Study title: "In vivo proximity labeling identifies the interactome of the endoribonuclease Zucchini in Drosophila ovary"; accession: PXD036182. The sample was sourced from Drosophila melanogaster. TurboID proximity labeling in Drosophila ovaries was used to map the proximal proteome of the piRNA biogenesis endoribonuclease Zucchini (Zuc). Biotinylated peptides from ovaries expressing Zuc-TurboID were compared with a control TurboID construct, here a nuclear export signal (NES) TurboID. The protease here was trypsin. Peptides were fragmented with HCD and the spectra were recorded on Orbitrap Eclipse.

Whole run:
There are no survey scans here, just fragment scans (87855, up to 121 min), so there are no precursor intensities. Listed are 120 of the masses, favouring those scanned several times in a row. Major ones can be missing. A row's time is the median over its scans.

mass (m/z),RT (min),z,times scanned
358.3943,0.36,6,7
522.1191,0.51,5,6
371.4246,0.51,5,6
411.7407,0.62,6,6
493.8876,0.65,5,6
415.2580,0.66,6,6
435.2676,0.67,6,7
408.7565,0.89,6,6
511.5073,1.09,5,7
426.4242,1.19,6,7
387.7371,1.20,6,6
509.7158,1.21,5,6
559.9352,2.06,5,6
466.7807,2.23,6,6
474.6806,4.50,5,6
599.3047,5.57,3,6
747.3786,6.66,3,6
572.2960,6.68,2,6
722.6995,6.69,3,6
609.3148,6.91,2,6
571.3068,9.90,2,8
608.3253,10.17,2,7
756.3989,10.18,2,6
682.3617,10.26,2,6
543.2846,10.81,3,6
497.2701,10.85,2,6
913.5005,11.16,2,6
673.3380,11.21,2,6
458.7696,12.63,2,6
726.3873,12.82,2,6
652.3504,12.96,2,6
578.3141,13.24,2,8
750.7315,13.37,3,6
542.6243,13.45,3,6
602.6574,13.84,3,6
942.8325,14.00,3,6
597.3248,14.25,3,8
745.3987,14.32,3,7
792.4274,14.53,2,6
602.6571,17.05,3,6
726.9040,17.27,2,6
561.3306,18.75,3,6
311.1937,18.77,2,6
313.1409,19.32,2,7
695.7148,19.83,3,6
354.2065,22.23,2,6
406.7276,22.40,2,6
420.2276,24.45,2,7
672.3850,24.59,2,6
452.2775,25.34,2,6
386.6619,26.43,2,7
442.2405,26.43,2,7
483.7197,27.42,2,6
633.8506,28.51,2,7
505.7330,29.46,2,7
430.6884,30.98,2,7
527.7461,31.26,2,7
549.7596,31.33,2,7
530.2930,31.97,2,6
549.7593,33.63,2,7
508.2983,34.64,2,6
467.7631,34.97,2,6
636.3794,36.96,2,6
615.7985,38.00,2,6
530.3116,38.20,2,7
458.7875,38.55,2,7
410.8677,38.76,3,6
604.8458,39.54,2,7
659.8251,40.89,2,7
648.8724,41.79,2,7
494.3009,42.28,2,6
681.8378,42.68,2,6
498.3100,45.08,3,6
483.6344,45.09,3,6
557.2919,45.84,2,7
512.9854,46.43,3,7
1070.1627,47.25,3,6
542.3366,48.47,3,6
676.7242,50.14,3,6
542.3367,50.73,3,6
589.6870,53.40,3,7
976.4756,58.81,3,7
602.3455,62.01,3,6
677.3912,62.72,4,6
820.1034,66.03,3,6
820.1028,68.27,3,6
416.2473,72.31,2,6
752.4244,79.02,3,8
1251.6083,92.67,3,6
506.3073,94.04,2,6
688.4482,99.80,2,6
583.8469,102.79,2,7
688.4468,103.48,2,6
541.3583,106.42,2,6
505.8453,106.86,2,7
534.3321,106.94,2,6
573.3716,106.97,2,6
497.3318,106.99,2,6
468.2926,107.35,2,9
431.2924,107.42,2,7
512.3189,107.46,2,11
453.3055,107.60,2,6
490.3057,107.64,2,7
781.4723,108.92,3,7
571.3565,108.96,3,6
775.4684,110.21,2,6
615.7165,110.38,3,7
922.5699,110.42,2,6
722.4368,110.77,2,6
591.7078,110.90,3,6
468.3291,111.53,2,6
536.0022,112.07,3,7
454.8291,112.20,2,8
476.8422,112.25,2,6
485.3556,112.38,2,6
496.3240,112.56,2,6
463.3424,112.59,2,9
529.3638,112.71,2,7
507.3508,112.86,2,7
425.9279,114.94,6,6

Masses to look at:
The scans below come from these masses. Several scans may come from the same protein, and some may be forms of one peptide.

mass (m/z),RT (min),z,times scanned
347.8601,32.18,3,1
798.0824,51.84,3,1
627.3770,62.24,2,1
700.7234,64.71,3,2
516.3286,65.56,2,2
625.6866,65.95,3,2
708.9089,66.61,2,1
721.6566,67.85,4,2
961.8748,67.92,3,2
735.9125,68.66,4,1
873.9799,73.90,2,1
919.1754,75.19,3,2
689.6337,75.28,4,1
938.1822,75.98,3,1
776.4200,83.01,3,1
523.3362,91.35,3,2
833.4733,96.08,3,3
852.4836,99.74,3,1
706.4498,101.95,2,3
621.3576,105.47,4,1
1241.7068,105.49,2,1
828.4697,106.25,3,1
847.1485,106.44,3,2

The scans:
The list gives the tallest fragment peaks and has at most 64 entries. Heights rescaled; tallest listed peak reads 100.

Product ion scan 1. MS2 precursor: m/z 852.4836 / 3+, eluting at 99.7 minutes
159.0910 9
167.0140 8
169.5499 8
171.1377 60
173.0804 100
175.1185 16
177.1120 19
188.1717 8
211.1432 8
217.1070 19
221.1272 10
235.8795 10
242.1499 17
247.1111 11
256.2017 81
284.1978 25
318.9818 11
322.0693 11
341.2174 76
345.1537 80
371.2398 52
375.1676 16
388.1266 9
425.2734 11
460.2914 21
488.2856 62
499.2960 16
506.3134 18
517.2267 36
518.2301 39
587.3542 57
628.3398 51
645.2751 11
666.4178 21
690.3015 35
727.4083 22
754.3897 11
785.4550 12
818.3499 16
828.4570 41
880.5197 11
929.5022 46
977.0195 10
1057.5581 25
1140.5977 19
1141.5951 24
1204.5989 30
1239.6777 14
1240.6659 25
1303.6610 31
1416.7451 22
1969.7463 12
Marked peaks:
- 175.1185: y1 +R
- 371.2398: y3 +PV
- 499.2960: y4 +Q
- 628.3398: y5 +E
- 727.4083: y6 +V
- 828.4570: y7 +T
- 929.5022: y8 +T
- 1057.5581: y9 +Q
- 1204.5989: y10 +M[Oxidation]
- 1303.6610: y11 +V
- 1416.7451: y12 +I
- 284.1978: b2 +[Carbamidomethyl]-II
- 341.2174: b3 +G
- 488.2856: b4 +F
- 587.3542: b5 +V
- 785.4550: b7 +PT
- 1140.5977: y10-CH4SO
- 880.5197: b8-H2O
- 256.2017: a2
- 460.2914: a4
- 242.1499: int(LQ)
- 247.1111: int(VM[Oxidation])
- 375.1676: int(VM[Oxidation]Q)
- 425.2734: int(PTIL)
- 666.4178: int(PTILQI)
- 1141.5951: y10-CH4SO isotope
Peptide call: [Carbamidomethyl]-IIGFVPTILQIVM[Oxidation]QTTVEQPVR [favoured, 75%] / anything else [outside chance, 25%]
Source protein: GH01576p (msk, Q86NK4), if the peptide is right

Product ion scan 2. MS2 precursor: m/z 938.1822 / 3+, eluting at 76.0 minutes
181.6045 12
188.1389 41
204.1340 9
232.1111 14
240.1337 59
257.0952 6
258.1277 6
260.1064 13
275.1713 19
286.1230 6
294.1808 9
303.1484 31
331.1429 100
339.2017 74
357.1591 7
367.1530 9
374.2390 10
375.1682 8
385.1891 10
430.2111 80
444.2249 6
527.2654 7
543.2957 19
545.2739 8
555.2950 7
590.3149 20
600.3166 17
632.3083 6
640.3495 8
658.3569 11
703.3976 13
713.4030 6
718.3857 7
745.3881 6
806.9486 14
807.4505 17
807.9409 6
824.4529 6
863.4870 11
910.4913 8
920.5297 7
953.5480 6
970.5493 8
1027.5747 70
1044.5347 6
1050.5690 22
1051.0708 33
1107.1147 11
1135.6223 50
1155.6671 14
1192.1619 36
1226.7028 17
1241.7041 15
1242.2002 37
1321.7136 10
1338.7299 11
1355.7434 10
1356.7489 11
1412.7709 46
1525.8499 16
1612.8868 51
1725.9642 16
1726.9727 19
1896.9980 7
Marked peaks:
- 204.1340: y2 +GK
- 275.1713: y3 +A
- 374.2390: y4 +V
- 590.3149: y6 +SE
- 703.3976: y7 +L
- 1027.5747: y10 +PQV
- 1155.6671: y11 +K
- 1226.7028: y12 +A
- 1355.7434: y13 +E
- 1412.7709: y14 +G
- 1525.8499: y15 +L
- 1612.8868: y16 +S
- 806.9486: y16++
- 1725.9642: y17 +I
- 863.4870: y17++
- 970.5493: y19++ +TL
- 1050.5690: y20++ +C[Carbamidomethyl]
- 1107.1147: y21++ +L
- 1135.6223: y22++ +G
- 1192.1619: y23++ +L
- 1241.7041: y24++ +V
- 1321.7136: y25++ +C[Carbamidomethyl]
- 331.1429: b2 +[Carbamidomethyl]-LC[Carbamidomethyl]
- 430.2111: b3 +V
- 543.2957: b4 +L
- 600.3166: b5 +G
- 713.4030: b6 +L
- 1338.7299: y13-NH3
- 303.1484: a2
- 232.1111: int(C[Carbamidomethyl]V-CO)
- 260.1064: int(C[Carbamidomethyl]V)
- 357.1591: int(LC[Carbamidomethyl]T-H2O)
- 375.1682: int(LC[Carbamidomethyl]T)
- 444.2249: int(LGLC[Carbamidomethyl])
- 807.4505: y16++ isotope
- 1051.0708: y20++ isotope
- 1242.2002: y24++ isotope
- 1356.7489: y13 isotope
- 1726.9727: y17 isotope
Peptide call: [Carbamidomethyl]-LC[Carbamidomethyl]VLGLC[Carbamidomethyl]TLISLGEAKPQVLSEVAGK [probable, 85%] / anything else [outside chance, 15%]
Source protein: GH01576p (msk, Q86NK4)

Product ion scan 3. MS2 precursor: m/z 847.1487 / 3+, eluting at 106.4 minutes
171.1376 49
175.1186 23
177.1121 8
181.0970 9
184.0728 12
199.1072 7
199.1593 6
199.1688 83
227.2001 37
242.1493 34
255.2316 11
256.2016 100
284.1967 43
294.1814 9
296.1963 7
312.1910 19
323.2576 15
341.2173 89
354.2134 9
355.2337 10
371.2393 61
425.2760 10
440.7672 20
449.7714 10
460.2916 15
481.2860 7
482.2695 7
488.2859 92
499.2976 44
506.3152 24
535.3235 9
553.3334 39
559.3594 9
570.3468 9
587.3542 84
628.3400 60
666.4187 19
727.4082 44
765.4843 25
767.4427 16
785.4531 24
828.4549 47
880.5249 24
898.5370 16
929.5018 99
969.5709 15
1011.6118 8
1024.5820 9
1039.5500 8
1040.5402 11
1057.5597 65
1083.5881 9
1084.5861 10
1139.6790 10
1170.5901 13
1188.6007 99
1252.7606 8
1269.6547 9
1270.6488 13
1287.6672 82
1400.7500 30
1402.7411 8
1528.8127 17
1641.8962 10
Marked peaks:
- 175.1186: y1 +R
- 371.2393: y3 +PV
- 499.2976: y4 +Q
- 628.3400: y5 +E
- 727.4082: y6 +V
- 828.4549: y7 +T
- 929.5018: y8 +T
- 1057.5597: y9 +Q
- 1188.6007: y10 +M
- 1287.6672: y11 +V
- 1400.7500: y12 +I
- 1528.8127: y13 +Q
- 1641.8962: y14 +L
- 284.1967: b2 +[Carbamidomethyl]-II
- 341.2173: b3 +G
- 488.2859: b4 +F
- 587.3542: b5 +V
- 785.4531: b7 +PT
- 898.5370: b8 +I
- 1011.6118: b9 +L
- 1139.6790: b10 +Q
- 1252.7606: b11 +I
- 354.2134: y3-NH3
- 481.2860: y4-H2O
- 482.2695: y4-NH3
- 1039.5500: y9-H2O
- 1040.5402: y9-NH3
- 1170.5901: y10-H2O
- 1269.6547: y11-H2O
- 1270.6488: y11-NH3
- 767.4427: b7-H2O
- 880.5249: b8-H2O
- 256.2016: a2
- 460.2916: a4
- 559.3594: a5
- 181.0970: int(PT-H2O)
- 199.1072: int(PT)
- 242.1493: int(LQ)
- 294.1814: int(PTI-H2O)
- 312.1910: int(PTI)
- 355.2337: int(ILQ)
- 425.2760: int(PTIL)
- 553.3334: int(PTILQ)
- 666.4187: int(PTILQI)
Peptide call: [Carbamidomethyl]-IIGFVPTILQIVMQTTVEQPVR [uncertain, 60%] / anything else [uncertain, 40%]
Source protein: GH01576p (msk, Q86NK4), if the peptide is right

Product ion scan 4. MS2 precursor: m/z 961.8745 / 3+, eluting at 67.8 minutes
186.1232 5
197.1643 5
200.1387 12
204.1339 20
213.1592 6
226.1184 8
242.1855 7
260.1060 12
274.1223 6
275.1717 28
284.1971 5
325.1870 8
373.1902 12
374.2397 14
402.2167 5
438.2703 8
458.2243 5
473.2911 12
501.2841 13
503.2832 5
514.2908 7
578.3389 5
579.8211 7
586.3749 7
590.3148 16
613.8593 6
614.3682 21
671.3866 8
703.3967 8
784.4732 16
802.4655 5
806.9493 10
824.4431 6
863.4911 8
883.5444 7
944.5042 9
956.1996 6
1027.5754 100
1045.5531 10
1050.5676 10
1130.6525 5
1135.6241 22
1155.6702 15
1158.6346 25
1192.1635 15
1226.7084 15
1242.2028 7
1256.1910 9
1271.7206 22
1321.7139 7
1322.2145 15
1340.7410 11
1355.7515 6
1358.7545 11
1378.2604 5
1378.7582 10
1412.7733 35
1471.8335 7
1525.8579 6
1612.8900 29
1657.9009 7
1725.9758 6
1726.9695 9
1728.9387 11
Compared with scan 2, this peptide measures about 71.08 Da heavier. Recurring here: that scan's y16, y16++, y17, y17++, y20++, y22++, y23++ and y25++. Moved by the same mass: scan 2's b2 to 402.2167 (b3 here), b3 to 501.2841 (b4 here), b4 to 614.3682 (b5 here), b5 to 671.3866 (b6 here), b6 to 784.4732 (b7 here).
Marked peaks:
- 204.1339: y2 +GK
- 275.1717: y3 +A
- 374.2397: y4 +V
- 503.2832: y5 +E
- 590.3148: y6 +S
- 703.3967: y7 +L
- 802.4655: y8 +V
- 1027.5754: y10 +PQ
- 514.2908: y10++
- 1155.6702: y11 +K
- 578.3389: y11++
- 1226.7084: y12 +A
- 613.8593: y12++
- 1355.7515: y13 +E
- 1412.7733: y14 +G
- 1525.8579: y15 +L
- 1612.8900: y16 +S
- 806.9493: y16++
- 1725.9758: y17 +I
- 863.4911: y17++
- 1050.5676: y20++ +C[Carbamidomethyl]TL
- 1135.6241: y22++ +GL
- 1192.1635: y23++ +L
- 1321.7139: y25++ +C[Carbamidomethyl]V
- 1378.2604: y26++ +L
- 242.1855: b2 +KL
- 402.2167: b3 +C[Carbamidomethyl]
- 501.2841: b4 +V
- 614.3682: b5 +L
- 671.3866: b6 +G
- 784.4732: b7 +L
- 944.5042: b8 +C[Carbamidomethyl]
- 1045.5531: b9 +T
- 1158.6346: b10 +L
- 579.8211: b10++
- 1271.7206: b11 +I
- 1358.7545: b12 +S
- 1471.8335: b13 +L
- 1657.9009: b15 +GE
- 1728.9387: b16 +A
- 1340.7410: b25++
- 186.1232: y2-H2O
- 473.2911: a4
- 586.3749: a5
- 956.1996: p-NH3+++
- 200.1387: int(AK)
- 213.1592: int(VL)
- 226.1184: int(PQ)
- 260.1060: int(C[Carbamidomethyl]V)
- 274.1223: int(LC[Carbamidomethyl])
- 284.1971: int(LGL)
- 325.1870: int(PQV)
- 373.1902: int(LC[Carbamidomethyl]V)
- 438.2703: int(PQVL)
- 1322.2145: y25++ isotope
- 1378.7582: y26++ isotope
- 1726.9695: y17 isotope
Peptide call: KLC[Carbamidomethyl]VLGLC[Carbamidomethyl]TLISLGEAKPQVLSEVAGK [secure, 99%]
Source protein: GH01576p (msk, Q86NK4)

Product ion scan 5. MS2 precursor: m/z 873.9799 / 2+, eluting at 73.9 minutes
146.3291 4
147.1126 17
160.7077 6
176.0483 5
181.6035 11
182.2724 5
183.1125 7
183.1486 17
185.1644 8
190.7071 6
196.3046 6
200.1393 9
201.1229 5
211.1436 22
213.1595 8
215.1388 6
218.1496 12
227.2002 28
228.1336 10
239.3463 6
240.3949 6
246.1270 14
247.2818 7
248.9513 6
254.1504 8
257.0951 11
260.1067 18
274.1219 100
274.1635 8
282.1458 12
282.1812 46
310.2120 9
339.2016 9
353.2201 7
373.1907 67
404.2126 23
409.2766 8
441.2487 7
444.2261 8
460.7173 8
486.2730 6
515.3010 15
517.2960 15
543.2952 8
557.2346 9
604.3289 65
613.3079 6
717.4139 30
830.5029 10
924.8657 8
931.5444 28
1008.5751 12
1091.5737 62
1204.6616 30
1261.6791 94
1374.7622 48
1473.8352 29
Marked peaks:
- 147.1126: y1 +K
- 218.1496: y2 +A
- 404.2126: y4 +GE
- 517.2960: y5 +L
- 604.3289: y6 +S
- 717.4139: y7 +I
- 830.5029: y8 +L
- 931.5444: y9 +T
- 1091.5737: y10 +C[Carbamidomethyl]
- 1204.6616: y11 +L
- 1261.6791: y12 +G
- 1374.7622: y13 +L
- 1473.8352: y14 +V
- 274.1219: b2 +LC[Carbamidomethyl]
- 373.1907: b3 +V
- 486.2730: b4 +L
- 543.2952: b5 +G
- 200.1393: y2-H2O
- 201.1229: y2-NH3
- 246.1270: a2
- 515.3010: a5
- 185.1644: int(VL-CO)
- 213.1595: int(VL)
- 215.1388: int(TL)
- 260.1067: int(C[Carbamidomethyl]V)
- 444.2261: int(LGLC[Carbamidomethyl])
Peptide call: LC[Carbamidomethyl]VLGLC[Carbamidomethyl]TLISLGEAK [secure, 99%]
Source protein: GH01576p (msk, Q86NK4)

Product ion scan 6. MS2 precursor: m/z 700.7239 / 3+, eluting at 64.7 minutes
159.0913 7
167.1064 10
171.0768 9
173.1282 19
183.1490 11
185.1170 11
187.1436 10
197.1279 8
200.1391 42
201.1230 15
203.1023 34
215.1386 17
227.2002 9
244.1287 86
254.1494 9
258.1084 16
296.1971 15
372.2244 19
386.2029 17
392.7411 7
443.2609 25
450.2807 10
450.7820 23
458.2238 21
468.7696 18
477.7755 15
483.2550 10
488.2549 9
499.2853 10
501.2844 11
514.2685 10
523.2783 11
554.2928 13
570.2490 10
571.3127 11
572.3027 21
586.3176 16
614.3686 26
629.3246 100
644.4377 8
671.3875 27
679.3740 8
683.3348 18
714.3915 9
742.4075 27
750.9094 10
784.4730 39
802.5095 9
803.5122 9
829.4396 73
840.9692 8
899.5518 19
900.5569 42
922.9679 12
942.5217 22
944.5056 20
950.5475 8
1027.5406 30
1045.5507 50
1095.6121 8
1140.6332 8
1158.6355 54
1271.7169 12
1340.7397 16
Compared with scan 4, this peptide measures about 783.45 Da lighter. Shared peaks include scan 4's b4, b5, b6, b7, b8, b9, b10 and b11. Moved by the same mass: that scan's y10 to 244.1287 (y2 here), y11 to 372.2244 (y3 here), y12 to 443.2609 (y4 here), y13 to 572.3027 (y5 here), y14 to 629.3246 (y6 here).
Marked peaks:
- 244.1287: y2 +PQ
- 372.2244: y3 +K
- 443.2609: y4 +A
- 572.3027: y5 +E
- 629.3246: y6 +G
- 742.4075: y7 +L
- 829.4396: y8 +S
- 942.5217: y9 +I
- 501.2844: b4
- 614.3686: b5 +L
- 671.3875: b6 +G
- 784.4730: b7 +L
- 392.7411: b7++
- 944.5056: b8 +C[Carbamidomethyl]
- 1045.5507: b9 +T
- 523.2783: b9++
- 1158.6355: b10 +L
- 1271.7169: b11 +I
- 554.2928: y5-H2O
- 840.9692: y16-H2O++
- 1027.5406: b9-H2O
- 514.2685: b9-H2O++
- 1140.6332: b10-H2O
- 571.3127: b10-NH3++
- 1340.7397: b12-H2O
- 173.1282: int(IS-CO)
- 187.1436: int(TL-CO)
- 197.1279: int(TL-H2O)
- 200.1391: int(AK)
- 201.1230: int(IS)
- 215.1386: int(TL)
- 258.1084: int(GEA)
- 386.2029: int(GEAK)
- 488.2549: int(LC[Carbamidomethyl]TL)
Peptide call: KLC[Carbamidomethyl]VLGLC[Carbamidomethyl]TLISLGEAKPQ [secure, 99%]
Source protein: GH01576p (msk, Q86NK4)

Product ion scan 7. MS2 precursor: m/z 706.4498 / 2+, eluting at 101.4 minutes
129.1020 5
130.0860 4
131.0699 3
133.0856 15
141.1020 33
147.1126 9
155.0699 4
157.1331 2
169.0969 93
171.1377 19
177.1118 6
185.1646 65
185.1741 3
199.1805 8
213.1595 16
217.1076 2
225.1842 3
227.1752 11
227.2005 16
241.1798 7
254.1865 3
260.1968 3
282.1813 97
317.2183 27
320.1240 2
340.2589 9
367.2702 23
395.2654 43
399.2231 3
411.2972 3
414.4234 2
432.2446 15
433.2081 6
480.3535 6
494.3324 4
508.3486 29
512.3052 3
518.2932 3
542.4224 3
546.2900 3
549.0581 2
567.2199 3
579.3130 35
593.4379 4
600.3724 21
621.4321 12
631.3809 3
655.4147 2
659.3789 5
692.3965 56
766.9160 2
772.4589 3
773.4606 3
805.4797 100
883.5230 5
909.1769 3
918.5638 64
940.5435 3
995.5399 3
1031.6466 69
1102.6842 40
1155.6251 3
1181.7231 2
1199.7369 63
Marked peaks:
- 147.1126: y1 +K
- 260.1968: y2 +L
- 317.2183: y3 +G
- 432.2446: y4 +D
- 579.3130: y5 +F
- 692.3965: y6 +L
- 805.4797: y7 +L
- 918.5638: y8 +I
- 1031.6466: y9 +L
- 1102.6842: y10 +A
- 1199.7369: y11 +P
- 600.3724: y11++
- 213.1595: b2 +IV
- 494.3324: b5 +PAL
- 129.1020: y1-H2O
- 130.0860: y1-NH3
- 1181.7231: y11-H2O
- 185.1646: a2
- 141.1020: int(PA-CO)
- 169.0969: int(PA)
- 199.1805: int(LI-CO)
- 227.1752: int(LI)
- 282.1813: int(PAL)
- 320.1240: int(FDG)
- 340.2589: int(LIL)
- 395.2654: int(PALI)
- 411.2972: int(ALIL)
- 433.2081: int(LFDG)
- 508.3486: int(PALIL)
- 621.4321: int(PALILL)
Peptide call: IVPALILLFDGLK [secure, 99%]
Source protein: GH01576p (msk, Q86NK4)

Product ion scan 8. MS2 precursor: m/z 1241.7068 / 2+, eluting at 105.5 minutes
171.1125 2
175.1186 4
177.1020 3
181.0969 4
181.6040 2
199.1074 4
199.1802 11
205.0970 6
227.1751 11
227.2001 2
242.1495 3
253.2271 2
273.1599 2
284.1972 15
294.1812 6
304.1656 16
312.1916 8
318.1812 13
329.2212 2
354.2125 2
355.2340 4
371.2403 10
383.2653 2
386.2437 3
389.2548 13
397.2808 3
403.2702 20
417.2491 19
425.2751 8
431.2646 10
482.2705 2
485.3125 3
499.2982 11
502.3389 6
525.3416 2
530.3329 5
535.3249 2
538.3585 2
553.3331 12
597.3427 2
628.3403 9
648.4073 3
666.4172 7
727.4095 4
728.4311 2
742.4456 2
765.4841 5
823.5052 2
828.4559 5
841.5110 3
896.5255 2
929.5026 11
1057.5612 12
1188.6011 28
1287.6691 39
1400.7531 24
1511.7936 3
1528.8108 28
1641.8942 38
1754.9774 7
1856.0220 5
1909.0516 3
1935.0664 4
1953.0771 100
Marked peaks:
- 175.1186: y1 +R
- 371.2403: y3 +PV
- 499.2982: y4 +Q
- 628.3403: y5 +E
- 727.4095: y6 +V
- 828.4559: y7 +T
- 929.5026: y8 +T
- 1057.5612: y9 +Q
- 1188.6011: y10 +M
- 1287.6691: y11 +V
- 1400.7531: y12 +I
- 1528.8108: y13 +Q
- 1641.8942: y14 +L
- 1754.9774: y15 +I
- 1856.0220: y16 +T
- 1953.0771: y17 +P
- 227.1751: b2 +II
- 284.1972: b3 +G
- 431.2646: b4 +F
- 530.3329: b5 +V
- 728.4311: b7 +PT
- 841.5110: b8 +I
- 354.2125: y3-NH3
- 482.2705: y4-NH3
- 1511.7936: y13-NH3
- 1935.0664: y17-H2O
- 823.5052: b8-H2O
- 199.1802: a2
- 403.2702: a4
- 502.3389: a5
- 171.1125: int(IG)
- 177.1020: int(GF-CO)
- 181.0969: int(PT-H2O)
- 199.1074: int(PT)
- 205.0970: int(GF)
- 242.1495: int(LQ)
- 294.1812: int(PTI-H2O)
- 304.1656: int(GFV)
- 312.1916: int(PTI)
- 318.1812: int(IGF)
- 355.2340: int(ILQ)
- 417.2491: int(IGFV)
- 425.2751: int(PTIL)
- 553.3331: int(PTILQ)
- 666.4172: int(PTILQI)
Peptide call: IIGFVPTILQIVMQTTVEQPVR [secure, 99%]
Source protein: GH01576p (msk, Q86NK4)

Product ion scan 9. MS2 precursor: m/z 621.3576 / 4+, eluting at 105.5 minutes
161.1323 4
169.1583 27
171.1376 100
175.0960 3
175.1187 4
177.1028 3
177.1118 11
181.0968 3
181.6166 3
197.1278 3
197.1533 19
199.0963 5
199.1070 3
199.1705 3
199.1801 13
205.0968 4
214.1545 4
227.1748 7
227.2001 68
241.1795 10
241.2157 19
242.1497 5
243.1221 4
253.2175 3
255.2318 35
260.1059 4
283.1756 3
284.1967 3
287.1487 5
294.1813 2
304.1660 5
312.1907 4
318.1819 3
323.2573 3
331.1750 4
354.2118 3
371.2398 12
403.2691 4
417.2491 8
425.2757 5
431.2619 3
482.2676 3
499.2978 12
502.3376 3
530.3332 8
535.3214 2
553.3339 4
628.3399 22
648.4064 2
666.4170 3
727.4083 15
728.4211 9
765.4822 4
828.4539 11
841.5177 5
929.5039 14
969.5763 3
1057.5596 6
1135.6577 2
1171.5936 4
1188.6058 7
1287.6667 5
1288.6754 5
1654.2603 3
Same neutral mass as scan 8, at another charge and at about the same time. The peaks in common include scan 8's y4, y5, y6, y7, y8, y9, y10 and y11.
Marked peaks:
- 175.1187: y1 +R
- 371.2398: y3 +PV
- 499.2978: y4 +Q
- 628.3399: y5 +E
- 727.4083: y6 +V
- 828.4539: y7 +T
- 929.5039: y8 +T
- 1057.5596: y9 +Q
- 1188.6058: y10 +M
- 1287.6667: y11 +V
- 227.1748: b2 +II
- 284.1967: b3 +G
- 431.2619: b4 +F
- 530.3332: b5 +V
- 841.5177: b8 +PTI
- 354.2118: y3-NH3
- 482.2676: y4-NH3
- 199.1801: a2
- 403.2691: a4
- 502.3376: a5
- 294.1813: int(PTI-H2O)
- 304.1660: int(GFV)
- 312.1907: int(PTI)
- 318.1819: int(IGF)
- 417.2491: int(IGFV)
- 425.2757: int(PTIL)
- 553.3339: int(PTILQ)
- 666.4170: int(PTILQI)
- 1288.6754: y11 isotope
Peptide call: IIGFVPTILQIVMQTTVEQPVR [secure, 99%]
Source protein: GH01576p (msk, Q86NK4)

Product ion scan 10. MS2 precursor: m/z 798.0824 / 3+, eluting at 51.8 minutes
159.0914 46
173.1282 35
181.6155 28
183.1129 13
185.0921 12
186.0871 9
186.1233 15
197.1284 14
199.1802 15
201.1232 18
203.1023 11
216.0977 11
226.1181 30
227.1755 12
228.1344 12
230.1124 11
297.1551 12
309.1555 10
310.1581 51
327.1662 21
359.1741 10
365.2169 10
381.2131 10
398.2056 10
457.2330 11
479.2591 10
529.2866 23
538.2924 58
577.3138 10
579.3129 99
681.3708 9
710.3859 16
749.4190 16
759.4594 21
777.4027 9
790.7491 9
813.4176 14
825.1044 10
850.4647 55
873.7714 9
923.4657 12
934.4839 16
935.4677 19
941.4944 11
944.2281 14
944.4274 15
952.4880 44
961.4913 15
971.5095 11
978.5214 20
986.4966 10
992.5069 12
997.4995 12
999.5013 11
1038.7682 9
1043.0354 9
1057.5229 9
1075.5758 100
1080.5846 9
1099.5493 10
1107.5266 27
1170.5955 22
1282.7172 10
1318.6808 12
Marked peaks:
- 381.2131: y3 +SFK
- 579.3129: y5 +PT
- 749.4190: y7 +AV
- 850.4647: y8 +T
- 978.5214: y9 +Q
- 1075.5758: y10 +P
- 538.2924: y10++
- 227.1755: b2 +LI
- 710.3859: b4 +EK[Biotin]
- 952.4880: b7 +QGG
- 1099.5493: b8 +F
- 1170.5955: b9 +A
- 961.4913: y9-NH3
- 529.2866: y10-H2O++
- 934.4839: b7-H2O
- 935.4677: b7-NH3
- 813.4176: b13-H2O++
- 199.1802: a2
- 186.0871: int(QG)
- 197.1284: int(VP)
- 226.1181: int(PQ)
- 230.1124: int(QT)
- 309.1555: int(PQT-H2O)
- 327.1662: int(PQT)
- 398.2056: int(PQTA)
Peptide call: LIEK[Biotin]QGGFAFPQTAVPTSFK [probable, 90%]
Source protein: GH01576p (msk, Q86NK4)

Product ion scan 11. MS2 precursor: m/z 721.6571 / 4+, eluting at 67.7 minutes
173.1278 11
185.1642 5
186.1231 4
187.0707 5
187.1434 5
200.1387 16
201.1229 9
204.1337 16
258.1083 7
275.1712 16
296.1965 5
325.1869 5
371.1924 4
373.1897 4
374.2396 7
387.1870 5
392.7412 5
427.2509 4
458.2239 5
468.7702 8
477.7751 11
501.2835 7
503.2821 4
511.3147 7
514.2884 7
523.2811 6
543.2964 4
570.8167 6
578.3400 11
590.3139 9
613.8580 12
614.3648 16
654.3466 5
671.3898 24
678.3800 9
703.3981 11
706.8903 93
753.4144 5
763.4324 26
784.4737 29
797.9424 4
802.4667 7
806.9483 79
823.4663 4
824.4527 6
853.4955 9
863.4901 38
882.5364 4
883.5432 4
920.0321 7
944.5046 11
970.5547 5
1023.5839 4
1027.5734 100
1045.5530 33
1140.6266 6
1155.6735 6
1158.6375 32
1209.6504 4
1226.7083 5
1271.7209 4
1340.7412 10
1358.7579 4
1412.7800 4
Same neutral mass as scan 4, in a different charge state and at about the same time. Recurring here: that scan's y10++, y11, y11++, y12, y12++, y14, y16++ and y17++.
Marked peaks:
- 204.1337: y2 +GK
- 275.1712: y3 +A
- 374.2396: y4 +V
- 503.2821: y5 +E
- 590.3139: y6 +S
- 703.3981: y7 +L
- 802.4667: y8 +V
- 1027.5734: y10 +PQ
- 514.2884: y10++
- 1155.6735: y11 +K
- 578.3400: y11++
- 1226.7083: y12 +A
- 613.8580: y12++
- 678.3800: y13++ +E
- 1412.7800: y14 +G
- 706.8903: y14++
- 763.4324: y15++ +L
- 806.9483: y16++ +S
- 863.4901: y17++ +I
- 920.0321: y18++ +L
- 970.5547: y19++ +T
- 501.2835: b4
- 614.3648: b5 +L
- 671.3898: b6 +G
- 784.4737: b7 +L
- 392.7412: b7++
- 944.5046: b8 +C[Carbamidomethyl]
- 1045.5530: b9 +T
- 523.2811: b9++
- 1158.6375: b10 +L
- 1271.7209: b11 +I
- 1358.7579: b12 +S
- 1340.7412: b25++
- 186.1231: y2-H2O
- 797.9424: y16-H2O++
- 1140.6266: b10-H2O
- 570.8167: b10-H2O++
- 173.1278: int(IS-CO)
- 187.0707: int(GE)
- 200.1387: int(AK)
- 201.1229: int(IS)
- 258.1083: int(GEA)
- 325.1869: int(PQV)
- 371.1924: int(LGEA)
- 373.1897: int(LC[Carbamidomethyl]V)
- 387.1870: int(SLGE)
- 654.3466: int(PQVLSE)
Peptide call: KLC[Carbamidomethyl]VLGLC[Carbamidomethyl]TLISLGEAKPQVLSEVAGK [secure, 99%]
Source protein: GH01576p (msk, Q86NK4)

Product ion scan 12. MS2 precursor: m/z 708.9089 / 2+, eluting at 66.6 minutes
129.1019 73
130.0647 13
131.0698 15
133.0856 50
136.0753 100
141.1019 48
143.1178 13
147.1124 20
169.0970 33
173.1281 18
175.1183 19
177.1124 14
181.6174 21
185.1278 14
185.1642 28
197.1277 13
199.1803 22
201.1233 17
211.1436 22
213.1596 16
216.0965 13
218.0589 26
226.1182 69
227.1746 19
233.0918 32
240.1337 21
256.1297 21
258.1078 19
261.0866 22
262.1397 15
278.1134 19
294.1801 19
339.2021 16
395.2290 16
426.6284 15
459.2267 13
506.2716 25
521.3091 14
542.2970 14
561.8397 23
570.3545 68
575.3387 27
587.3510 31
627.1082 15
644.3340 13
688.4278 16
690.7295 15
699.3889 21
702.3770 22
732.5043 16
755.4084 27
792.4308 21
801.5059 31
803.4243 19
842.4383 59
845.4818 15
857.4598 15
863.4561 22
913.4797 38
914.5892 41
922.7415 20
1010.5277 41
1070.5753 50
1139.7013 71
Marked peaks:
- 147.1124: y1 +K
- 262.1397: y2 +D
- 575.3387: y5 +SIL
- 688.4278: y6 +L
- 801.5059: y7 +L
- 914.5892: y8 +L
- 1139.7013: y10 +PQ
- 570.3545: y10++
- 278.1134: b2 +YN
- 129.1019: y1-H2O
- 561.8397: y10-NH3++
- 261.0866: b2-NH3
- 339.2021: int(PQL)
- 136.0753: imm Y
Peptide call: YNPQLLLSILDK [secure, 99%]
Source protein: GH01576p (msk, Q86NK4)

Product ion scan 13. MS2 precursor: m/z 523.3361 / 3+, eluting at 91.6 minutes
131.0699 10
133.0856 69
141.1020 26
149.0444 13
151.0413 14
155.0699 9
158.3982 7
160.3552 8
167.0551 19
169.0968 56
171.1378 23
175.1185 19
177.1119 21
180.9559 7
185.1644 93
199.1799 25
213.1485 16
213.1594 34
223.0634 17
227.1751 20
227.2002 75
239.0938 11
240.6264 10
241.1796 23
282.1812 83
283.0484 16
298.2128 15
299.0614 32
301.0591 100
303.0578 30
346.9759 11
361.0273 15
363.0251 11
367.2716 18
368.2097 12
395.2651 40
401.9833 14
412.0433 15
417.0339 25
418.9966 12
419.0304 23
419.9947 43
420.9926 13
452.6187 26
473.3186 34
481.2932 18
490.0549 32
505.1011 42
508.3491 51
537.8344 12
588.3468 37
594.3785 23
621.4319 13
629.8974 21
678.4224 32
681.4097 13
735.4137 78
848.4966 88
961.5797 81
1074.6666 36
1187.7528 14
Against scan 7, this peptide measures about 156.10 Da heavier. The peaks in common include that scan's b2. Shifted by that mass: scan 7's y3 to 473.3186 (y4 here), y4 to 588.3468 (y5 here), y5 to 735.4137 (y6 here), y6 to 848.4966 (y7 here), y7 to 961.5797 (y8 here).
Marked peaks:
- 175.1185: y1 +R
- 473.3186: y4 +GLK
- 588.3468: y5 +D
- 735.4137: y6 +F
- 368.2097: y6++
- 848.4966: y7 +L
- 961.5797: y8 +L
- 481.2932: y8++
- 1074.6666: y9 +I
- 537.8344: y9++
- 1187.7528: y10 +L
- 594.3785: y10++
- 629.8974: y11++ +A
- 678.4224: y12++ +P
- 452.6187: y12+++
- 213.1594: b2 +IV
- 185.1644: a2
- 282.1812: int(PAL)
- 298.2128: int(ALI)
- 395.2651: int(PALI)
- 508.3491: int(PALIL)
- 621.4319: int(PALILL)
Peptide call: IVPALILLFDGLKR [secure, 99%]
Source protein: GH01576p (msk, Q86NK4)

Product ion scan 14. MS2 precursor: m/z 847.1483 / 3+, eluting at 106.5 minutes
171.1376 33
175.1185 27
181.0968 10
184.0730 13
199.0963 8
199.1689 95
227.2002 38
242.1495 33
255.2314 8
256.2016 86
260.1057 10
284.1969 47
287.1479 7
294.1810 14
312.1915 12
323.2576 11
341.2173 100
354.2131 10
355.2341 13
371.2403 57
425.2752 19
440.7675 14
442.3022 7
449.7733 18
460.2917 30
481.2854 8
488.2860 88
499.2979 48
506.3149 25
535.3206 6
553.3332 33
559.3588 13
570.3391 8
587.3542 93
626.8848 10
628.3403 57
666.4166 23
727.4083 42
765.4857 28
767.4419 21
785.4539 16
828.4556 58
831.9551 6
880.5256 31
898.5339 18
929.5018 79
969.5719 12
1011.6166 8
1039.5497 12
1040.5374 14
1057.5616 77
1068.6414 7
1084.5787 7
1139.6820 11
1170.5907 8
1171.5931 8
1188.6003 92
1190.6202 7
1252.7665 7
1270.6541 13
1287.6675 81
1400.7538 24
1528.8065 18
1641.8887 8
Marked peaks:
- 175.1185: y1 +R
- 371.2403: y3 +PV
- 499.2979: y4 +Q
- 628.3403: y5 +E
- 727.4083: y6 +V
- 828.4556: y7 +T
- 929.5018: y8 +T
- 1057.5616: y9 +Q
- 1188.6003: y10 +M
- 1287.6675: y11 +V
- 1400.7538: y12 +I
- 1528.8065: y13 +Q
- 1641.8887: y14 +L
- 284.1969: b2 +[Carbamidomethyl]-II
- 341.2173: b3 +G
- 488.2860: b4 +F
- 587.3542: b5 +V
- 785.4539: b7 +PT
- 898.5339: b8 +I
- 1011.6166: b9 +L
- 1139.6820: b10 +Q
- 1252.7665: b11 +I
- 354.2131: y3-NH3
- 481.2854: y4-H2O
- 1039.5497: y9-H2O
- 1040.5374: y9-NH3
- 1170.5907: y10-H2O
- 1270.6541: y11-NH3
- 767.4419: b7-H2O
- 880.5256: b8-H2O
- 256.2016: a2
- 460.2917: a4
- 559.3588: a5
- 242.1495: int(LQ)
- 260.1057: int(MQ)
- 294.1810: int(PTI-H2O)
- 312.1915: int(PTI)
- 355.2341: int(ILQ)
- 425.2752: int(PTIL)
- 553.3332: int(PTILQ)
- 666.4166: int(PTILQI)
- 1171.5931: y10-H2O isotope
Peptide call: [Carbamidomethyl]-IIGFVPTILQIVMQTTVEQPVR [uncertain, 45%] / anything else [uncertain, 55%]
Source protein: GH01576p (msk, Q86NK4), if the peptide is right

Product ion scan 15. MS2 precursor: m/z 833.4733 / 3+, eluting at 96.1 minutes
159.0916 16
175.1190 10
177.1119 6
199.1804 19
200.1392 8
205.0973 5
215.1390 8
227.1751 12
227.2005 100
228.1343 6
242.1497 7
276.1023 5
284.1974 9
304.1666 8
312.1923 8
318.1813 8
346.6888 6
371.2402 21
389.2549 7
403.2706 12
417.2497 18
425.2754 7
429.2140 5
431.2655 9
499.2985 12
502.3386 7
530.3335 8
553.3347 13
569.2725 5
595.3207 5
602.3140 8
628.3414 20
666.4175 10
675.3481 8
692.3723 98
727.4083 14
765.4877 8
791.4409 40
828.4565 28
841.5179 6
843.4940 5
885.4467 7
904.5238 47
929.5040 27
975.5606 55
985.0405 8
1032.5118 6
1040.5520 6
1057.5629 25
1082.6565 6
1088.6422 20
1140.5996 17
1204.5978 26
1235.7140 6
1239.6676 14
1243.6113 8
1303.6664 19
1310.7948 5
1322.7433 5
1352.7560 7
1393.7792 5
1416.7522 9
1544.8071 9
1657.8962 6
Against scan 9, this peptide measures about 16.00 Da heavier. Recurring here: that scan's y1, y3, y4, y5, y6, y7, y8 and y9. Moved by the same mass: scan 9's y10 to 1204.5978, y11 to 1303.6664.
Marked peaks:
- 175.1190: y1 +R
- 371.2402: y3 +PV
- 499.2985: y4 +Q
- 628.3414: y5 +E
- 727.4083: y6 +V
- 828.4565: y7 +T
- 929.5040: y8 +T
- 1057.5629: y9 +Q
- 1204.5978: y10 +M[Oxidation]
- 1303.6664: y11 +V
- 1416.7522: y12 +I
- 1544.8071: y13 +Q
- 1657.8962: y14 +L
- 985.0405: y17++ +PTI
- 227.1751: b2 +II
- 284.1974: b3 +G
- 431.2655: b4 +F
- 530.3335: b5 +V
- 841.5179: b8 +PTI
- 1082.6565: b10 +LQ
- 1140.5996: y10-CH4SO
- 1239.6676: y11-CH4SO
- 1352.7560: y12-CH4SO
- 199.1804: a2
- 403.2706: a4
- 502.3386: a5
- 304.1666: int(GFV)
- 312.1923: int(PTI)
- 318.1813: int(IGF)
- 417.2497: int(IGFV)
- 425.2754: int(PTIL)
- 553.3347: int(PTILQ)
- 666.4175: int(PTILQI)
Peptide call: IIGFVPTILQIVM[Oxidation]QTTVEQPVR [secure, 99%]
Source protein: GH01576p (msk, Q86NK4)

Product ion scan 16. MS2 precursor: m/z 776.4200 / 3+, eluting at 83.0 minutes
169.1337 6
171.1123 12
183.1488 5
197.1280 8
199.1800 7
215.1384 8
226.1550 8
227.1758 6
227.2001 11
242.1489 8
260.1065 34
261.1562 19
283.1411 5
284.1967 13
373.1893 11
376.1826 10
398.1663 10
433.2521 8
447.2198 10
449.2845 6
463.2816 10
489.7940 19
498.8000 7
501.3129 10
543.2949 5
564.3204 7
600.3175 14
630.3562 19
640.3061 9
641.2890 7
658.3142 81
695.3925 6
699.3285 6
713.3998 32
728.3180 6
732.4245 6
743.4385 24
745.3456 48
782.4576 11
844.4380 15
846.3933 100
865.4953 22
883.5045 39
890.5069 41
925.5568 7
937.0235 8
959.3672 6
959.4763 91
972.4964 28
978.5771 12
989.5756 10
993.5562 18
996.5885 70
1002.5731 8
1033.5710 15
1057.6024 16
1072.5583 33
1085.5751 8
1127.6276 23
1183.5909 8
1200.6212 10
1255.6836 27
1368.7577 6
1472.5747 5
Marked peaks:
- 261.1562: y2 +NK
- 376.1826: y3 +D
- 447.2198: y4 +A
- 658.3142: y6 +PN
- 745.3456: y7 +S
- 846.3933: y8 +T
- 959.4763: y9 +I
- 1072.5583: y10 +I
- 1200.6212: y11 +Q
- 171.1123: b2 +GI
- 284.1967: b3 +L
- 782.4576: b8
- 883.5045: b9 +T
- 996.5885: b10 +I
- 498.8000: b10++
- 1127.6276: b11 +M
- 564.3204: b11++
- 1255.6836: b12 +Q
- 1368.7577: b13 +I
- 640.3061: y6-H2O
- 641.2890: y6-NH3
- 728.3180: y7-NH3
- 1183.5909: y11-NH3
- 865.4953: b9-H2O
- 433.2521: b9-H2O++
- 978.5771: b10-H2O
- 489.7940: b10-H2O++
- 732.4245: b14-H2O++
- 197.1280: int(TI-H2O)
- 199.1800: int(IL-CO)
- 215.1384: int(TI)
- 226.1550: int(PK)
- 227.1758: int(IL)
- 242.1489: int(QI)
- 260.1065: int(MQ)
- 283.1411: int(PNA)
- 373.1893: int(IMQ)
- 398.1663: int(PNAD)
- 600.3175: int(PKAMAT)
Peptide call: GILPKAMATIMQIITSPNADNK [secure, 99%]
Source protein: GH01576p (msk, Q86NK4)

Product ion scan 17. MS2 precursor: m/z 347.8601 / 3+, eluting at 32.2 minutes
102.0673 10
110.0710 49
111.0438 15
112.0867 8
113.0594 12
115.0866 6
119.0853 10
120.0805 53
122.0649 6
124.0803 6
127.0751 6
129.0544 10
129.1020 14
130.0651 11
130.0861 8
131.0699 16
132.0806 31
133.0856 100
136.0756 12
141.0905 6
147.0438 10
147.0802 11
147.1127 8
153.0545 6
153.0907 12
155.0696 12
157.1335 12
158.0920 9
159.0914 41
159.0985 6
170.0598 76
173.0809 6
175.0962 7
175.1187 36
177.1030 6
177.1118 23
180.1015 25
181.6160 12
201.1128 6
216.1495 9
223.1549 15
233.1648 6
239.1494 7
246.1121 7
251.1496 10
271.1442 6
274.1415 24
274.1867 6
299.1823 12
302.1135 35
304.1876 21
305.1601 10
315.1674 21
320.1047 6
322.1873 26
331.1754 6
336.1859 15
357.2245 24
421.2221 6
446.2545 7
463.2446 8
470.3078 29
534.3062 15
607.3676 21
Marked peaks:
- 175.1187: y1 +R
- 274.1867: y2 +V
- 421.2221: y3 +M[Oxidation]
- 534.3062: y4 +I
- 336.1859: y5++ +H
- 158.0920: y1-NH3
- 357.2245: y3-CH4SO
- 470.3078: y4-CH4SO
- 607.3676: y5-CH4SO
- 304.1876: y5-CH4SO++
- 110.0710: imm H
- 112.0867: imm R-NH3
- 159.0914: imm W
Peptide call: WALHIM[Oxidation]VR [secure, 99%]
Source protein: GH01576p (msk, Q86NK4)

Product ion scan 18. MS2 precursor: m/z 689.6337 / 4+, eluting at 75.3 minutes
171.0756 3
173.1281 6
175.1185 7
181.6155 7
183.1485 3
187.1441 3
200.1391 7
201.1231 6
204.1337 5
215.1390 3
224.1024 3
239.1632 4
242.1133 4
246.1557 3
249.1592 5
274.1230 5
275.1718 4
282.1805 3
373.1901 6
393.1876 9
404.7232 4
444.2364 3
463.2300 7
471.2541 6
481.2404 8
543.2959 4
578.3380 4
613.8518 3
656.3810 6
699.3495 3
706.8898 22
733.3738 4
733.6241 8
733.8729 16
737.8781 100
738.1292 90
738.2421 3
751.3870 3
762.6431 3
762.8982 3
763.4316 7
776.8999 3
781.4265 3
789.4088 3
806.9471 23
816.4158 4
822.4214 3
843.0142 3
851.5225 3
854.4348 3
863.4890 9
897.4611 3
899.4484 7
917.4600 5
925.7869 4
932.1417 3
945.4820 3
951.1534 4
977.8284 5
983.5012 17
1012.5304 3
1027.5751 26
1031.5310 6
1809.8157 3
Relative to scan 2, the neutral mass is about 57.02 Da lighter. The peaks in common include that scan's y2, y3, y10, y16++ and y17++. Shifted by that mass: that scan's b2 to 274.1230, b3 to 373.1901, b5 to 543.2959, b6 to 656.3810.
Marked peaks:
- 204.1337: y2 +GK
- 275.1718: y3 +A
- 1027.5751: y10
- 578.3380: y11++ +K
- 613.8518: y12++ +A
- 706.8898: y14++ +GE
- 763.4316: y15++ +L
- 806.9471: y16++ +S
- 863.4890: y17++ +I
- 274.1230: b2 +LC[Carbamidomethyl]
- 373.1901: b3 +V
- 543.2959: b5 +LG
- 656.3810: b6 +L
- 816.4158: b7 +C[Carbamidomethyl]
- 917.4600: b8 +T
- 899.4484: b8-H2O
- 1012.5304: b9-H2O
Peptide call: LC[Carbamidomethyl]VLGLC[Carbamidomethyl]TLISLGEAKPQVLSEVAGK [secure, 99%]
Source protein: GH01576p (msk, Q86NK4)

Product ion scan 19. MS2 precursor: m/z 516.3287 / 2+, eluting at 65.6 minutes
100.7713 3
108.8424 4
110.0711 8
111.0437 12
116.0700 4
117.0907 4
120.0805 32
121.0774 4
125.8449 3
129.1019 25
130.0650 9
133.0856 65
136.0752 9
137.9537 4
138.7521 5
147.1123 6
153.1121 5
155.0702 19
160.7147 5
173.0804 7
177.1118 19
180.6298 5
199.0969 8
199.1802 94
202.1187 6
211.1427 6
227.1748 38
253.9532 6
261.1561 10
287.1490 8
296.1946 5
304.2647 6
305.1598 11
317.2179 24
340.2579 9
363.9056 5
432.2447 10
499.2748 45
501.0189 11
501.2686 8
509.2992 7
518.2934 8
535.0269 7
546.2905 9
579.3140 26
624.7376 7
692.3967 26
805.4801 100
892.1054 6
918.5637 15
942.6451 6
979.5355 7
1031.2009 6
Compared with scan 7, the neutral mass is about 380.24 Da lighter. The peaks in common include that scan's y1, y3, y4, y5, y6, y7 and y8.
Marked peaks:
- 147.1123: y1 +K
- 317.2179: y3 +GL
- 432.2447: y4 +D
- 579.3140: y5 +F
- 692.3967: y6 +L
- 805.4801: y7 +L
- 918.5637: y8 +I
- 227.1748: b2 +LI
- 340.2579: b3 +L
- 129.1019: y1-H2O
- 199.1802: a2
- 120.0805: imm F
Peptide call: LILLFDGLK [secure, 99%]
Source protein: GH01576p (msk, Q86NK4)

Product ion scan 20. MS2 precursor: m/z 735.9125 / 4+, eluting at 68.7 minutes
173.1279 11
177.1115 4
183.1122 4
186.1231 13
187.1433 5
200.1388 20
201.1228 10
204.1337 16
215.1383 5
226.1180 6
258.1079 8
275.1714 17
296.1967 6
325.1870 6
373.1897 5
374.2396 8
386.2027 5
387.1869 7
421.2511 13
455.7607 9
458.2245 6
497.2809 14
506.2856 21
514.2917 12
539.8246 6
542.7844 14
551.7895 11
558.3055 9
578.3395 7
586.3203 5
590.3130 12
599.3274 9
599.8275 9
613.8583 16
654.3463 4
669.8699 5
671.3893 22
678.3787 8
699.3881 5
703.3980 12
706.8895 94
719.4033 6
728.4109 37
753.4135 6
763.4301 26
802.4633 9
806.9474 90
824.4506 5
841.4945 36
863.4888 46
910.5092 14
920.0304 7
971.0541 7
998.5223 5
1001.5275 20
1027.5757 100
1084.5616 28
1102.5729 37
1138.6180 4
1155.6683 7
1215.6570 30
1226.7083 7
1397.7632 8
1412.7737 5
Against scan 4, this peptide measures about 57.02 Da heavier. Shared peaks include scan 4's y10++, y11, y11++, y12, y12++, y14, y16++ and y17++. Moved by the same mass: that scan's b4 to 558.3055, b5 to 671.3893, b6 to 728.4109, b7 to 841.4945, b8 to 1001.5275.
Marked peaks:
- 204.1337: y2 +GK
- 275.1714: y3 +A
- 374.2396: y4 +V
- 590.3130: y6 +SE
- 703.3980: y7 +L
- 802.4633: y8 +V
- 1027.5757: y10 +PQ
- 514.2917: y10++
- 1155.6683: y11 +K
- 578.3395: y11++
- 1226.7083: y12 +A
- 613.8583: y12++
- 678.3787: y13++ +E
- 1412.7737: y14 +G
- 706.8895: y14++
- 763.4301: y15++ +L
- 806.9474: y16++ +S
- 863.4888: y17++ +I
- 920.0304: y18++ +L
- 186.1231: b1 +[Carbamidomethyl]-K
- 558.3055: b4 +LC[Carbamidomethyl]V
- 671.3893: b5 +L
- 728.4109: b6 +G
- 841.4945: b7 +L
- 421.2511: b7++
- 1001.5275: b8 +C[Carbamidomethyl]
- 1102.5729: b9 +T
- 551.7895: b9++
- 1215.6570: b10 +L
- 1397.7632: b26++
- 669.8699: y13-NH3++
- 1084.5616: b9-H2O
- 542.7844: b9-H2O++
- 599.3274: b10-H2O++
- 699.3881: b12-H2O++
- 173.1279: int(IS-CO)
- 183.1122: int(IS-H2O)
- 187.1433: int(TL-CO)
- 200.1388: int(AK)
- 201.1228: int(IS)
- 215.1383: int(TL)
- 226.1180: int(PQ)
- 258.1079: int(GEA)
- 325.1870: int(PQV)
- 373.1897: int(LC[Carbamidomethyl]V)
- 386.2027: int(GEAK)
- 387.1869: int(SLGE)
- 654.3463: int(PQVLSE)
- 599.8275: b10-H2O++ isotope
Peptide call: [Carbamidomethyl]-KLC[Carbamidomethyl]VLGLC[Carbamidomethyl]TLISLGEAKPQVLSEVAGK [uncertain, 60%] / K[Carbamidomethyl]LC[Carbamidomethyl]VLGLC[Carbamidomethyl]TLISLGEAKPQVLSEVAGK [outside chance, 30%]
Localization is not certain.
Source protein: GH01576p (msk, Q86NK4)

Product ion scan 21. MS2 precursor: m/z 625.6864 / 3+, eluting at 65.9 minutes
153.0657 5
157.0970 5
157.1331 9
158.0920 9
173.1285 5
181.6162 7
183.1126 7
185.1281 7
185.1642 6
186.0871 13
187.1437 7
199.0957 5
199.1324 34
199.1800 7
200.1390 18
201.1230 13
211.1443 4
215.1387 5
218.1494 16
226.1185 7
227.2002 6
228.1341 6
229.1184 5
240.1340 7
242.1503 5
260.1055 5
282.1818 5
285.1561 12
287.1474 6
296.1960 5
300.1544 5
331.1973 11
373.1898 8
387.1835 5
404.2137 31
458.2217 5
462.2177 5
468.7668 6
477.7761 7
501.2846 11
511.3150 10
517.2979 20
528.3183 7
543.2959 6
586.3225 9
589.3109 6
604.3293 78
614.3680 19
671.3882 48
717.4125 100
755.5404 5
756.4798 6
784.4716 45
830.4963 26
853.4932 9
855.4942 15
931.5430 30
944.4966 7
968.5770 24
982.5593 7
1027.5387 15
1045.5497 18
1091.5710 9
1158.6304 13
Compared with scan 5, the neutral mass is about 128.09 Da heavier. Recurring here: scan 5's y2, y4, y5, y6, y7, y8, y9 and y10. Shifted by that mass: scan 5's b3 to 501.2846 (b4 here), b4 to 614.3680 (b5 here), b5 to 671.3882 (b6 here).
Marked peaks:
- 218.1494: y2 +AK
- 404.2137: y4 +GE
- 517.2979: y5 +L
- 604.3293: y6 +S
- 717.4125: y7 +I
- 830.4963: y8 +L
- 931.5430: y9 +T
- 1091.5710: y10 +C[Carbamidomethyl]
- 501.2846: b4
- 614.3680: b5 +L
- 671.3882: b6 +G
- 784.4716: b7 +L
- 944.4966: b8 +C[Carbamidomethyl]
- 1045.5497: b9 +T
- 1158.6304: b10 +L
- 200.1390: y2-H2O
- 201.1230: y2-NH3
- 387.1835: y4-NH3
- 586.3225: y6-H2O
- 1027.5387: b9-H2O
- 756.4798: a7
- 187.1437: int(TL-CO)
- 215.1387: int(TL)
- 260.1055: int(C[Carbamidomethyl]V)
- 300.1544: int(LGE)
- 373.1898: int(LC[Carbamidomethyl]V)
Peptide call: KLC[Carbamidomethyl]VLGLC[Carbamidomethyl]TLISLGEAK [secure, 99%]
Source protein: GH01576p (msk, Q86NK4)

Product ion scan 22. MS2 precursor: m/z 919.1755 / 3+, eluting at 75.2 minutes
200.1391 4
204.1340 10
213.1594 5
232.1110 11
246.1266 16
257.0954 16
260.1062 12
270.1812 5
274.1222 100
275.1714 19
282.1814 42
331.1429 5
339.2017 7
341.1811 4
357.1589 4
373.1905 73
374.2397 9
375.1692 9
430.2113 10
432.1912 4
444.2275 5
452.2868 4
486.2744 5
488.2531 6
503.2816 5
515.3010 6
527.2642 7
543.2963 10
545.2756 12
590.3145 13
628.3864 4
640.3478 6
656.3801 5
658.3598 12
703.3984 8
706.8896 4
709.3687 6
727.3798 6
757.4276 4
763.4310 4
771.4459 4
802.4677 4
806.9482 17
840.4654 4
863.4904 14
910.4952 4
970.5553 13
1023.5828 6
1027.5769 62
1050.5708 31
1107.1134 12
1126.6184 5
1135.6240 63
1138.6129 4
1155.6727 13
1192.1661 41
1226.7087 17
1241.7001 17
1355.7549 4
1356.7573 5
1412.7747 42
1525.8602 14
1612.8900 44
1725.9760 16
Same neutral mass as scan 18, at another charge and at about the same time. The peaks in common include that scan's b6, y2, y3, y10, y14++, y15++, y16++ and y17++.
Marked peaks:
- 204.1340: y2 +GK
- 275.1714: y3 +A
- 374.2397: y4 +V
- 503.2816: y5 +E
- 590.3145: y6 +S
- 703.3984: y7 +L
- 802.4677: y8 +V
- 1027.5769: y10 +PQ
- 1155.6727: y11 +K
- 1226.7087: y12 +A
- 1355.7549: y13 +E
- 1412.7747: y14 +G
- 706.8896: y14++
- 1525.8602: y15 +L
- 763.4310: y15++
- 1612.8900: y16 +S
- 806.9482: y16++
- 1725.9760: y17 +I
- 863.4904: y17++
- 970.5553: y19++ +TL
- 1050.5708: y20++ +C[Carbamidomethyl]
- 1107.1134: y21++ +L
- 1135.6240: y22++ +G
- 1192.1661: y23++ +L
- 1241.7001: y24++ +V
- 274.1222: b2 +LC[Carbamidomethyl]
- 373.1905: b3 +V
- 486.2744: b4 +L
- 543.2963: b5 +G
- 656.3801: b6 +L
- 1126.6184: y22-H2O++
- 246.1266: a2
- 515.3010: a5
- 628.3864: a6
- 200.1391: int(AK)
- 213.1594: int(VL)
- 232.1110: int(C[Carbamidomethyl]V-CO)
- 260.1062: int(C[Carbamidomethyl]V)
- 270.1812: int(VLG)
- 331.1429: int(GLC[Carbamidomethyl])
- 357.1589: int(LC[Carbamidomethyl]T-H2O)
- 375.1692: int(LC[Carbamidomethyl]T)
- 430.2113: int(C[Carbamidomethyl]VLG)
- 432.1912: int(GLC[Carbamidomethyl]T)
- 444.2275: int(LGLC[Carbamidomethyl])
- 488.2531: int(LC[Carbamidomethyl]TL)
- 1356.7573: y13 isotope
Peptide call: LC[Carbamidomethyl]VLGLC[Carbamidomethyl]TLISLGEAKPQVLSEVAGK [secure, 99%]
Source protein: GH01576p (msk, Q86NK4)

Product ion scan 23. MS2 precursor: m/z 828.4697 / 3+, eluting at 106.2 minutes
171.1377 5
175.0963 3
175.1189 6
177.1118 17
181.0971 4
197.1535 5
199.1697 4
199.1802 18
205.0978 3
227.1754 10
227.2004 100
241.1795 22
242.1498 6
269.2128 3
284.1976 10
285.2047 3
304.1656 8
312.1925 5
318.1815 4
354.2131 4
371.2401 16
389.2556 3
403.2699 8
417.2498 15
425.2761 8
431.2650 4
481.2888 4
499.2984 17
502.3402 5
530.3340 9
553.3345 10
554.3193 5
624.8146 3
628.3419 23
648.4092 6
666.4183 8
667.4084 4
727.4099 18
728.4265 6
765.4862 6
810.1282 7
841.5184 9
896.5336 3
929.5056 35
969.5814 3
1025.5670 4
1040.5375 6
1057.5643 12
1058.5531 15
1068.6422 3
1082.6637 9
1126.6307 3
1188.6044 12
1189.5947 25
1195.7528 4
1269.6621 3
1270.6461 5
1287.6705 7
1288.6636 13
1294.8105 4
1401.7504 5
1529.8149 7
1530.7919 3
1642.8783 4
Against scan 9, the neutral mass is about 0.99 Da heavier. Recurring here: that scan's b5, b8, y1, y3, y4, y5, y6 and y8. Moved by the same mass: scan 9's y9 to 1058.5531, y10 to 1189.5947, y11 to 1288.6636.
Marked peaks:
- 175.1189: y1 +R
- 371.2401: y3 +PV
- 499.2984: y4 +Q
- 628.3419: y5 +E
- 727.4099: y6 +V
- 929.5056: y8 +TT
- 1058.5531: y9 +Q[Deamidated]
- 1189.5947: y10 +M
- 1288.6636: y11 +V
- 1401.7504: y12 +I
- 1529.8149: y13 +Q
- 1642.8783: y14 +L
- 227.1754: b2 +II
- 284.1976: b3 +G
- 431.2650: b4 +F
- 530.3340: b5 +V
- 728.4265: b7 +PT
- 841.5184: b8 +I
- 1082.6637: b10 +LQ
- 1195.7528: b11 +I
- 1294.8105: b12 +V
- 354.2131: y3-NH3
- 481.2888: y4-H2O
- 1040.5375: y9-H2O
- 1270.6461: y11-H2O
- 199.1802: a2
- 403.2699: a4
- 502.3402: a5
- 205.0978: int(GF)
- 242.1498: int(LQ)
- 304.1656: int(GFV)
- 312.1925: int(PTI)
- 318.1815: int(IGF)
- 417.2498: int(IGFV)
- 425.2761: int(PTIL)
- 553.3345: int(PTILQ)
- 666.4183: int(PTILQI)
Peptide call: IIGFVPTILQIVMQ[Deamidated]TTVEQPVR [secure, 98%]
Source protein: GH01576p (msk, Q86NK4)

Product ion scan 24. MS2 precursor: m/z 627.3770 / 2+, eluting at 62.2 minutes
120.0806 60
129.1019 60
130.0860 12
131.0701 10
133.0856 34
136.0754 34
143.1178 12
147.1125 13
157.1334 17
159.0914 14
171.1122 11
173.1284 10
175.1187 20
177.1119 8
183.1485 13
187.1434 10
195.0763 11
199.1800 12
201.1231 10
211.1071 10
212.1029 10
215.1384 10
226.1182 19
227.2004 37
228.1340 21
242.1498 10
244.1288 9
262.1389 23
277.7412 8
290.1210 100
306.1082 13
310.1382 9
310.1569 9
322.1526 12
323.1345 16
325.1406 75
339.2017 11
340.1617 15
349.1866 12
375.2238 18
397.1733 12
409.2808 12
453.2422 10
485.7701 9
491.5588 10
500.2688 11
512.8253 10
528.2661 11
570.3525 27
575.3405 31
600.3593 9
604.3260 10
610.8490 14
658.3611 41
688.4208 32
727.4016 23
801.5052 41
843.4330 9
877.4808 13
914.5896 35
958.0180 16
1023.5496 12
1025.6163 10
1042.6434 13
Compared with scan 12, the neutral mass is about 163.06 Da lighter. Shared peaks include scan 12's y1, y2, y5, y6, y7, y8 and y10++.
Marked peaks:
- 147.1125: y1 +K
- 262.1389: y2 +D
- 375.2238: y3 +L
- 575.3405: y5 +SI
- 688.4208: y6 +L
- 801.5052: y7 +L
- 914.5896: y8 +L
- 1042.6434: y9 +Q
- 570.3525: y10++ +P
- 212.1029: b2 +NP
- 340.1617: b3 +Q
- 453.2422: b4 +L
- 129.1019: y1-H2O
- 130.0860: y1-NH3
- 244.1288: y2-H2O
- 1025.6163: y9-NH3
- 512.8253: y9-H2O++
- 195.0763: b2-NH3
- 322.1526: b3-H2O
- 323.1345: b3-NH3
- 339.2017: int(PQL)
Peptide call: NPQLLLSILDK [secure, 99%]
Source protein: GH01576p (msk, Q86NK4)

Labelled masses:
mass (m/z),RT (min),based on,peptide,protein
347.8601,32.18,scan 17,WALHIM[Oxidation]VR,msk
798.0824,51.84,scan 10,LIEK[Biotin]QGGFAFPQTAVPTSFK,msk
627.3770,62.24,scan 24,NPQLLLSILDK,msk
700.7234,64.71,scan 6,KLC[Carbamidomethyl]VLGLC[Carbamidomethyl]TLISLGEAKPQ,msk
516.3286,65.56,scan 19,LILLFDGLK,msk
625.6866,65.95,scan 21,KLC[Carbamidomethyl]VLGLC[Carbamidomethyl]TLISLGEAK,msk
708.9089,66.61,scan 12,YNPQLLLSILDK,msk
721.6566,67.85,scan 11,KLC[Carbamidomethyl]VLGLC[Carbamidomethyl]TLISLGEAKPQVLSEVAGK,msk
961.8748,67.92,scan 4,KLC[Carbamidomethyl]VLGLC[Carbamidomethyl]TLISLGEAKPQVLSEVAGK,msk
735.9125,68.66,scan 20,[Carbamidomethyl]-KLC[Carbamidomethyl]VLGLC[Carbamidomethyl]TLISLGEAKPQVLSEVAGK (site uncertain),msk
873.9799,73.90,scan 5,LC[Carbamidomethyl]VLGLC[Carbamidomethyl]TLISLGEAK,msk
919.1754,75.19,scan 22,LC[Carbamidomethyl]VLGLC[Carbamidomethyl]TLISLGEAKPQVLSEVAGK,msk
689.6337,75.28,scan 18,LC[Carbamidomethyl]VLGLC[Carbamidomethyl]TLISLGEAKPQVLSEVAGK,msk
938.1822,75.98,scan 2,[Carbamidomethyl]-LC[Carbamidomethyl]VLGLC[Carbamidomethyl]TLISLGEAKPQVLSEVAGK,msk
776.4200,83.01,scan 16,GILPKAMATIMQIITSPNADNK,msk
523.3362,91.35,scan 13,IVPALILLFDGLKR,msk
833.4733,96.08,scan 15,IIGFVPTILQIVM[Oxidation]QTTVEQPVR,msk
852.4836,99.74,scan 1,[Carbamidomethyl]-IIGFVPTILQIVM[Oxidation]QTTVEQPVR (uncertain),"msk, if the peptide is right"
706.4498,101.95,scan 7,IVPALILLFDGLK,msk
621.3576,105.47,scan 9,IIGFVPTILQIVMQTTVEQPVR,msk
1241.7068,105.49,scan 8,IIGFVPTILQIVMQTTVEQPVR,msk
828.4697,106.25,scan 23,IIGFVPTILQIVMQ[Deamidated]TTVEQPVR,msk
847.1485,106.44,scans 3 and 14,[Carbamidomethyl]-IIGFVPTILQIVMQTTVEQPVR (uncertain),"msk, if the peptide is right"

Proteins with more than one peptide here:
- Scans 2, 4, 5, 6, 7, 8, 9, 10, 11, 12, 13, 15, 16, 17, 18, 19, 20, 21, 22, 23 and 24: 14 peptides of GH01576p (msk, Q86NK4). These scans cover residues 34-55, 264-271, 408-429, 790-801, 832-872 and 1027-1046 of its 1049 residues. Scans 1, 3 and 14 may belong here too.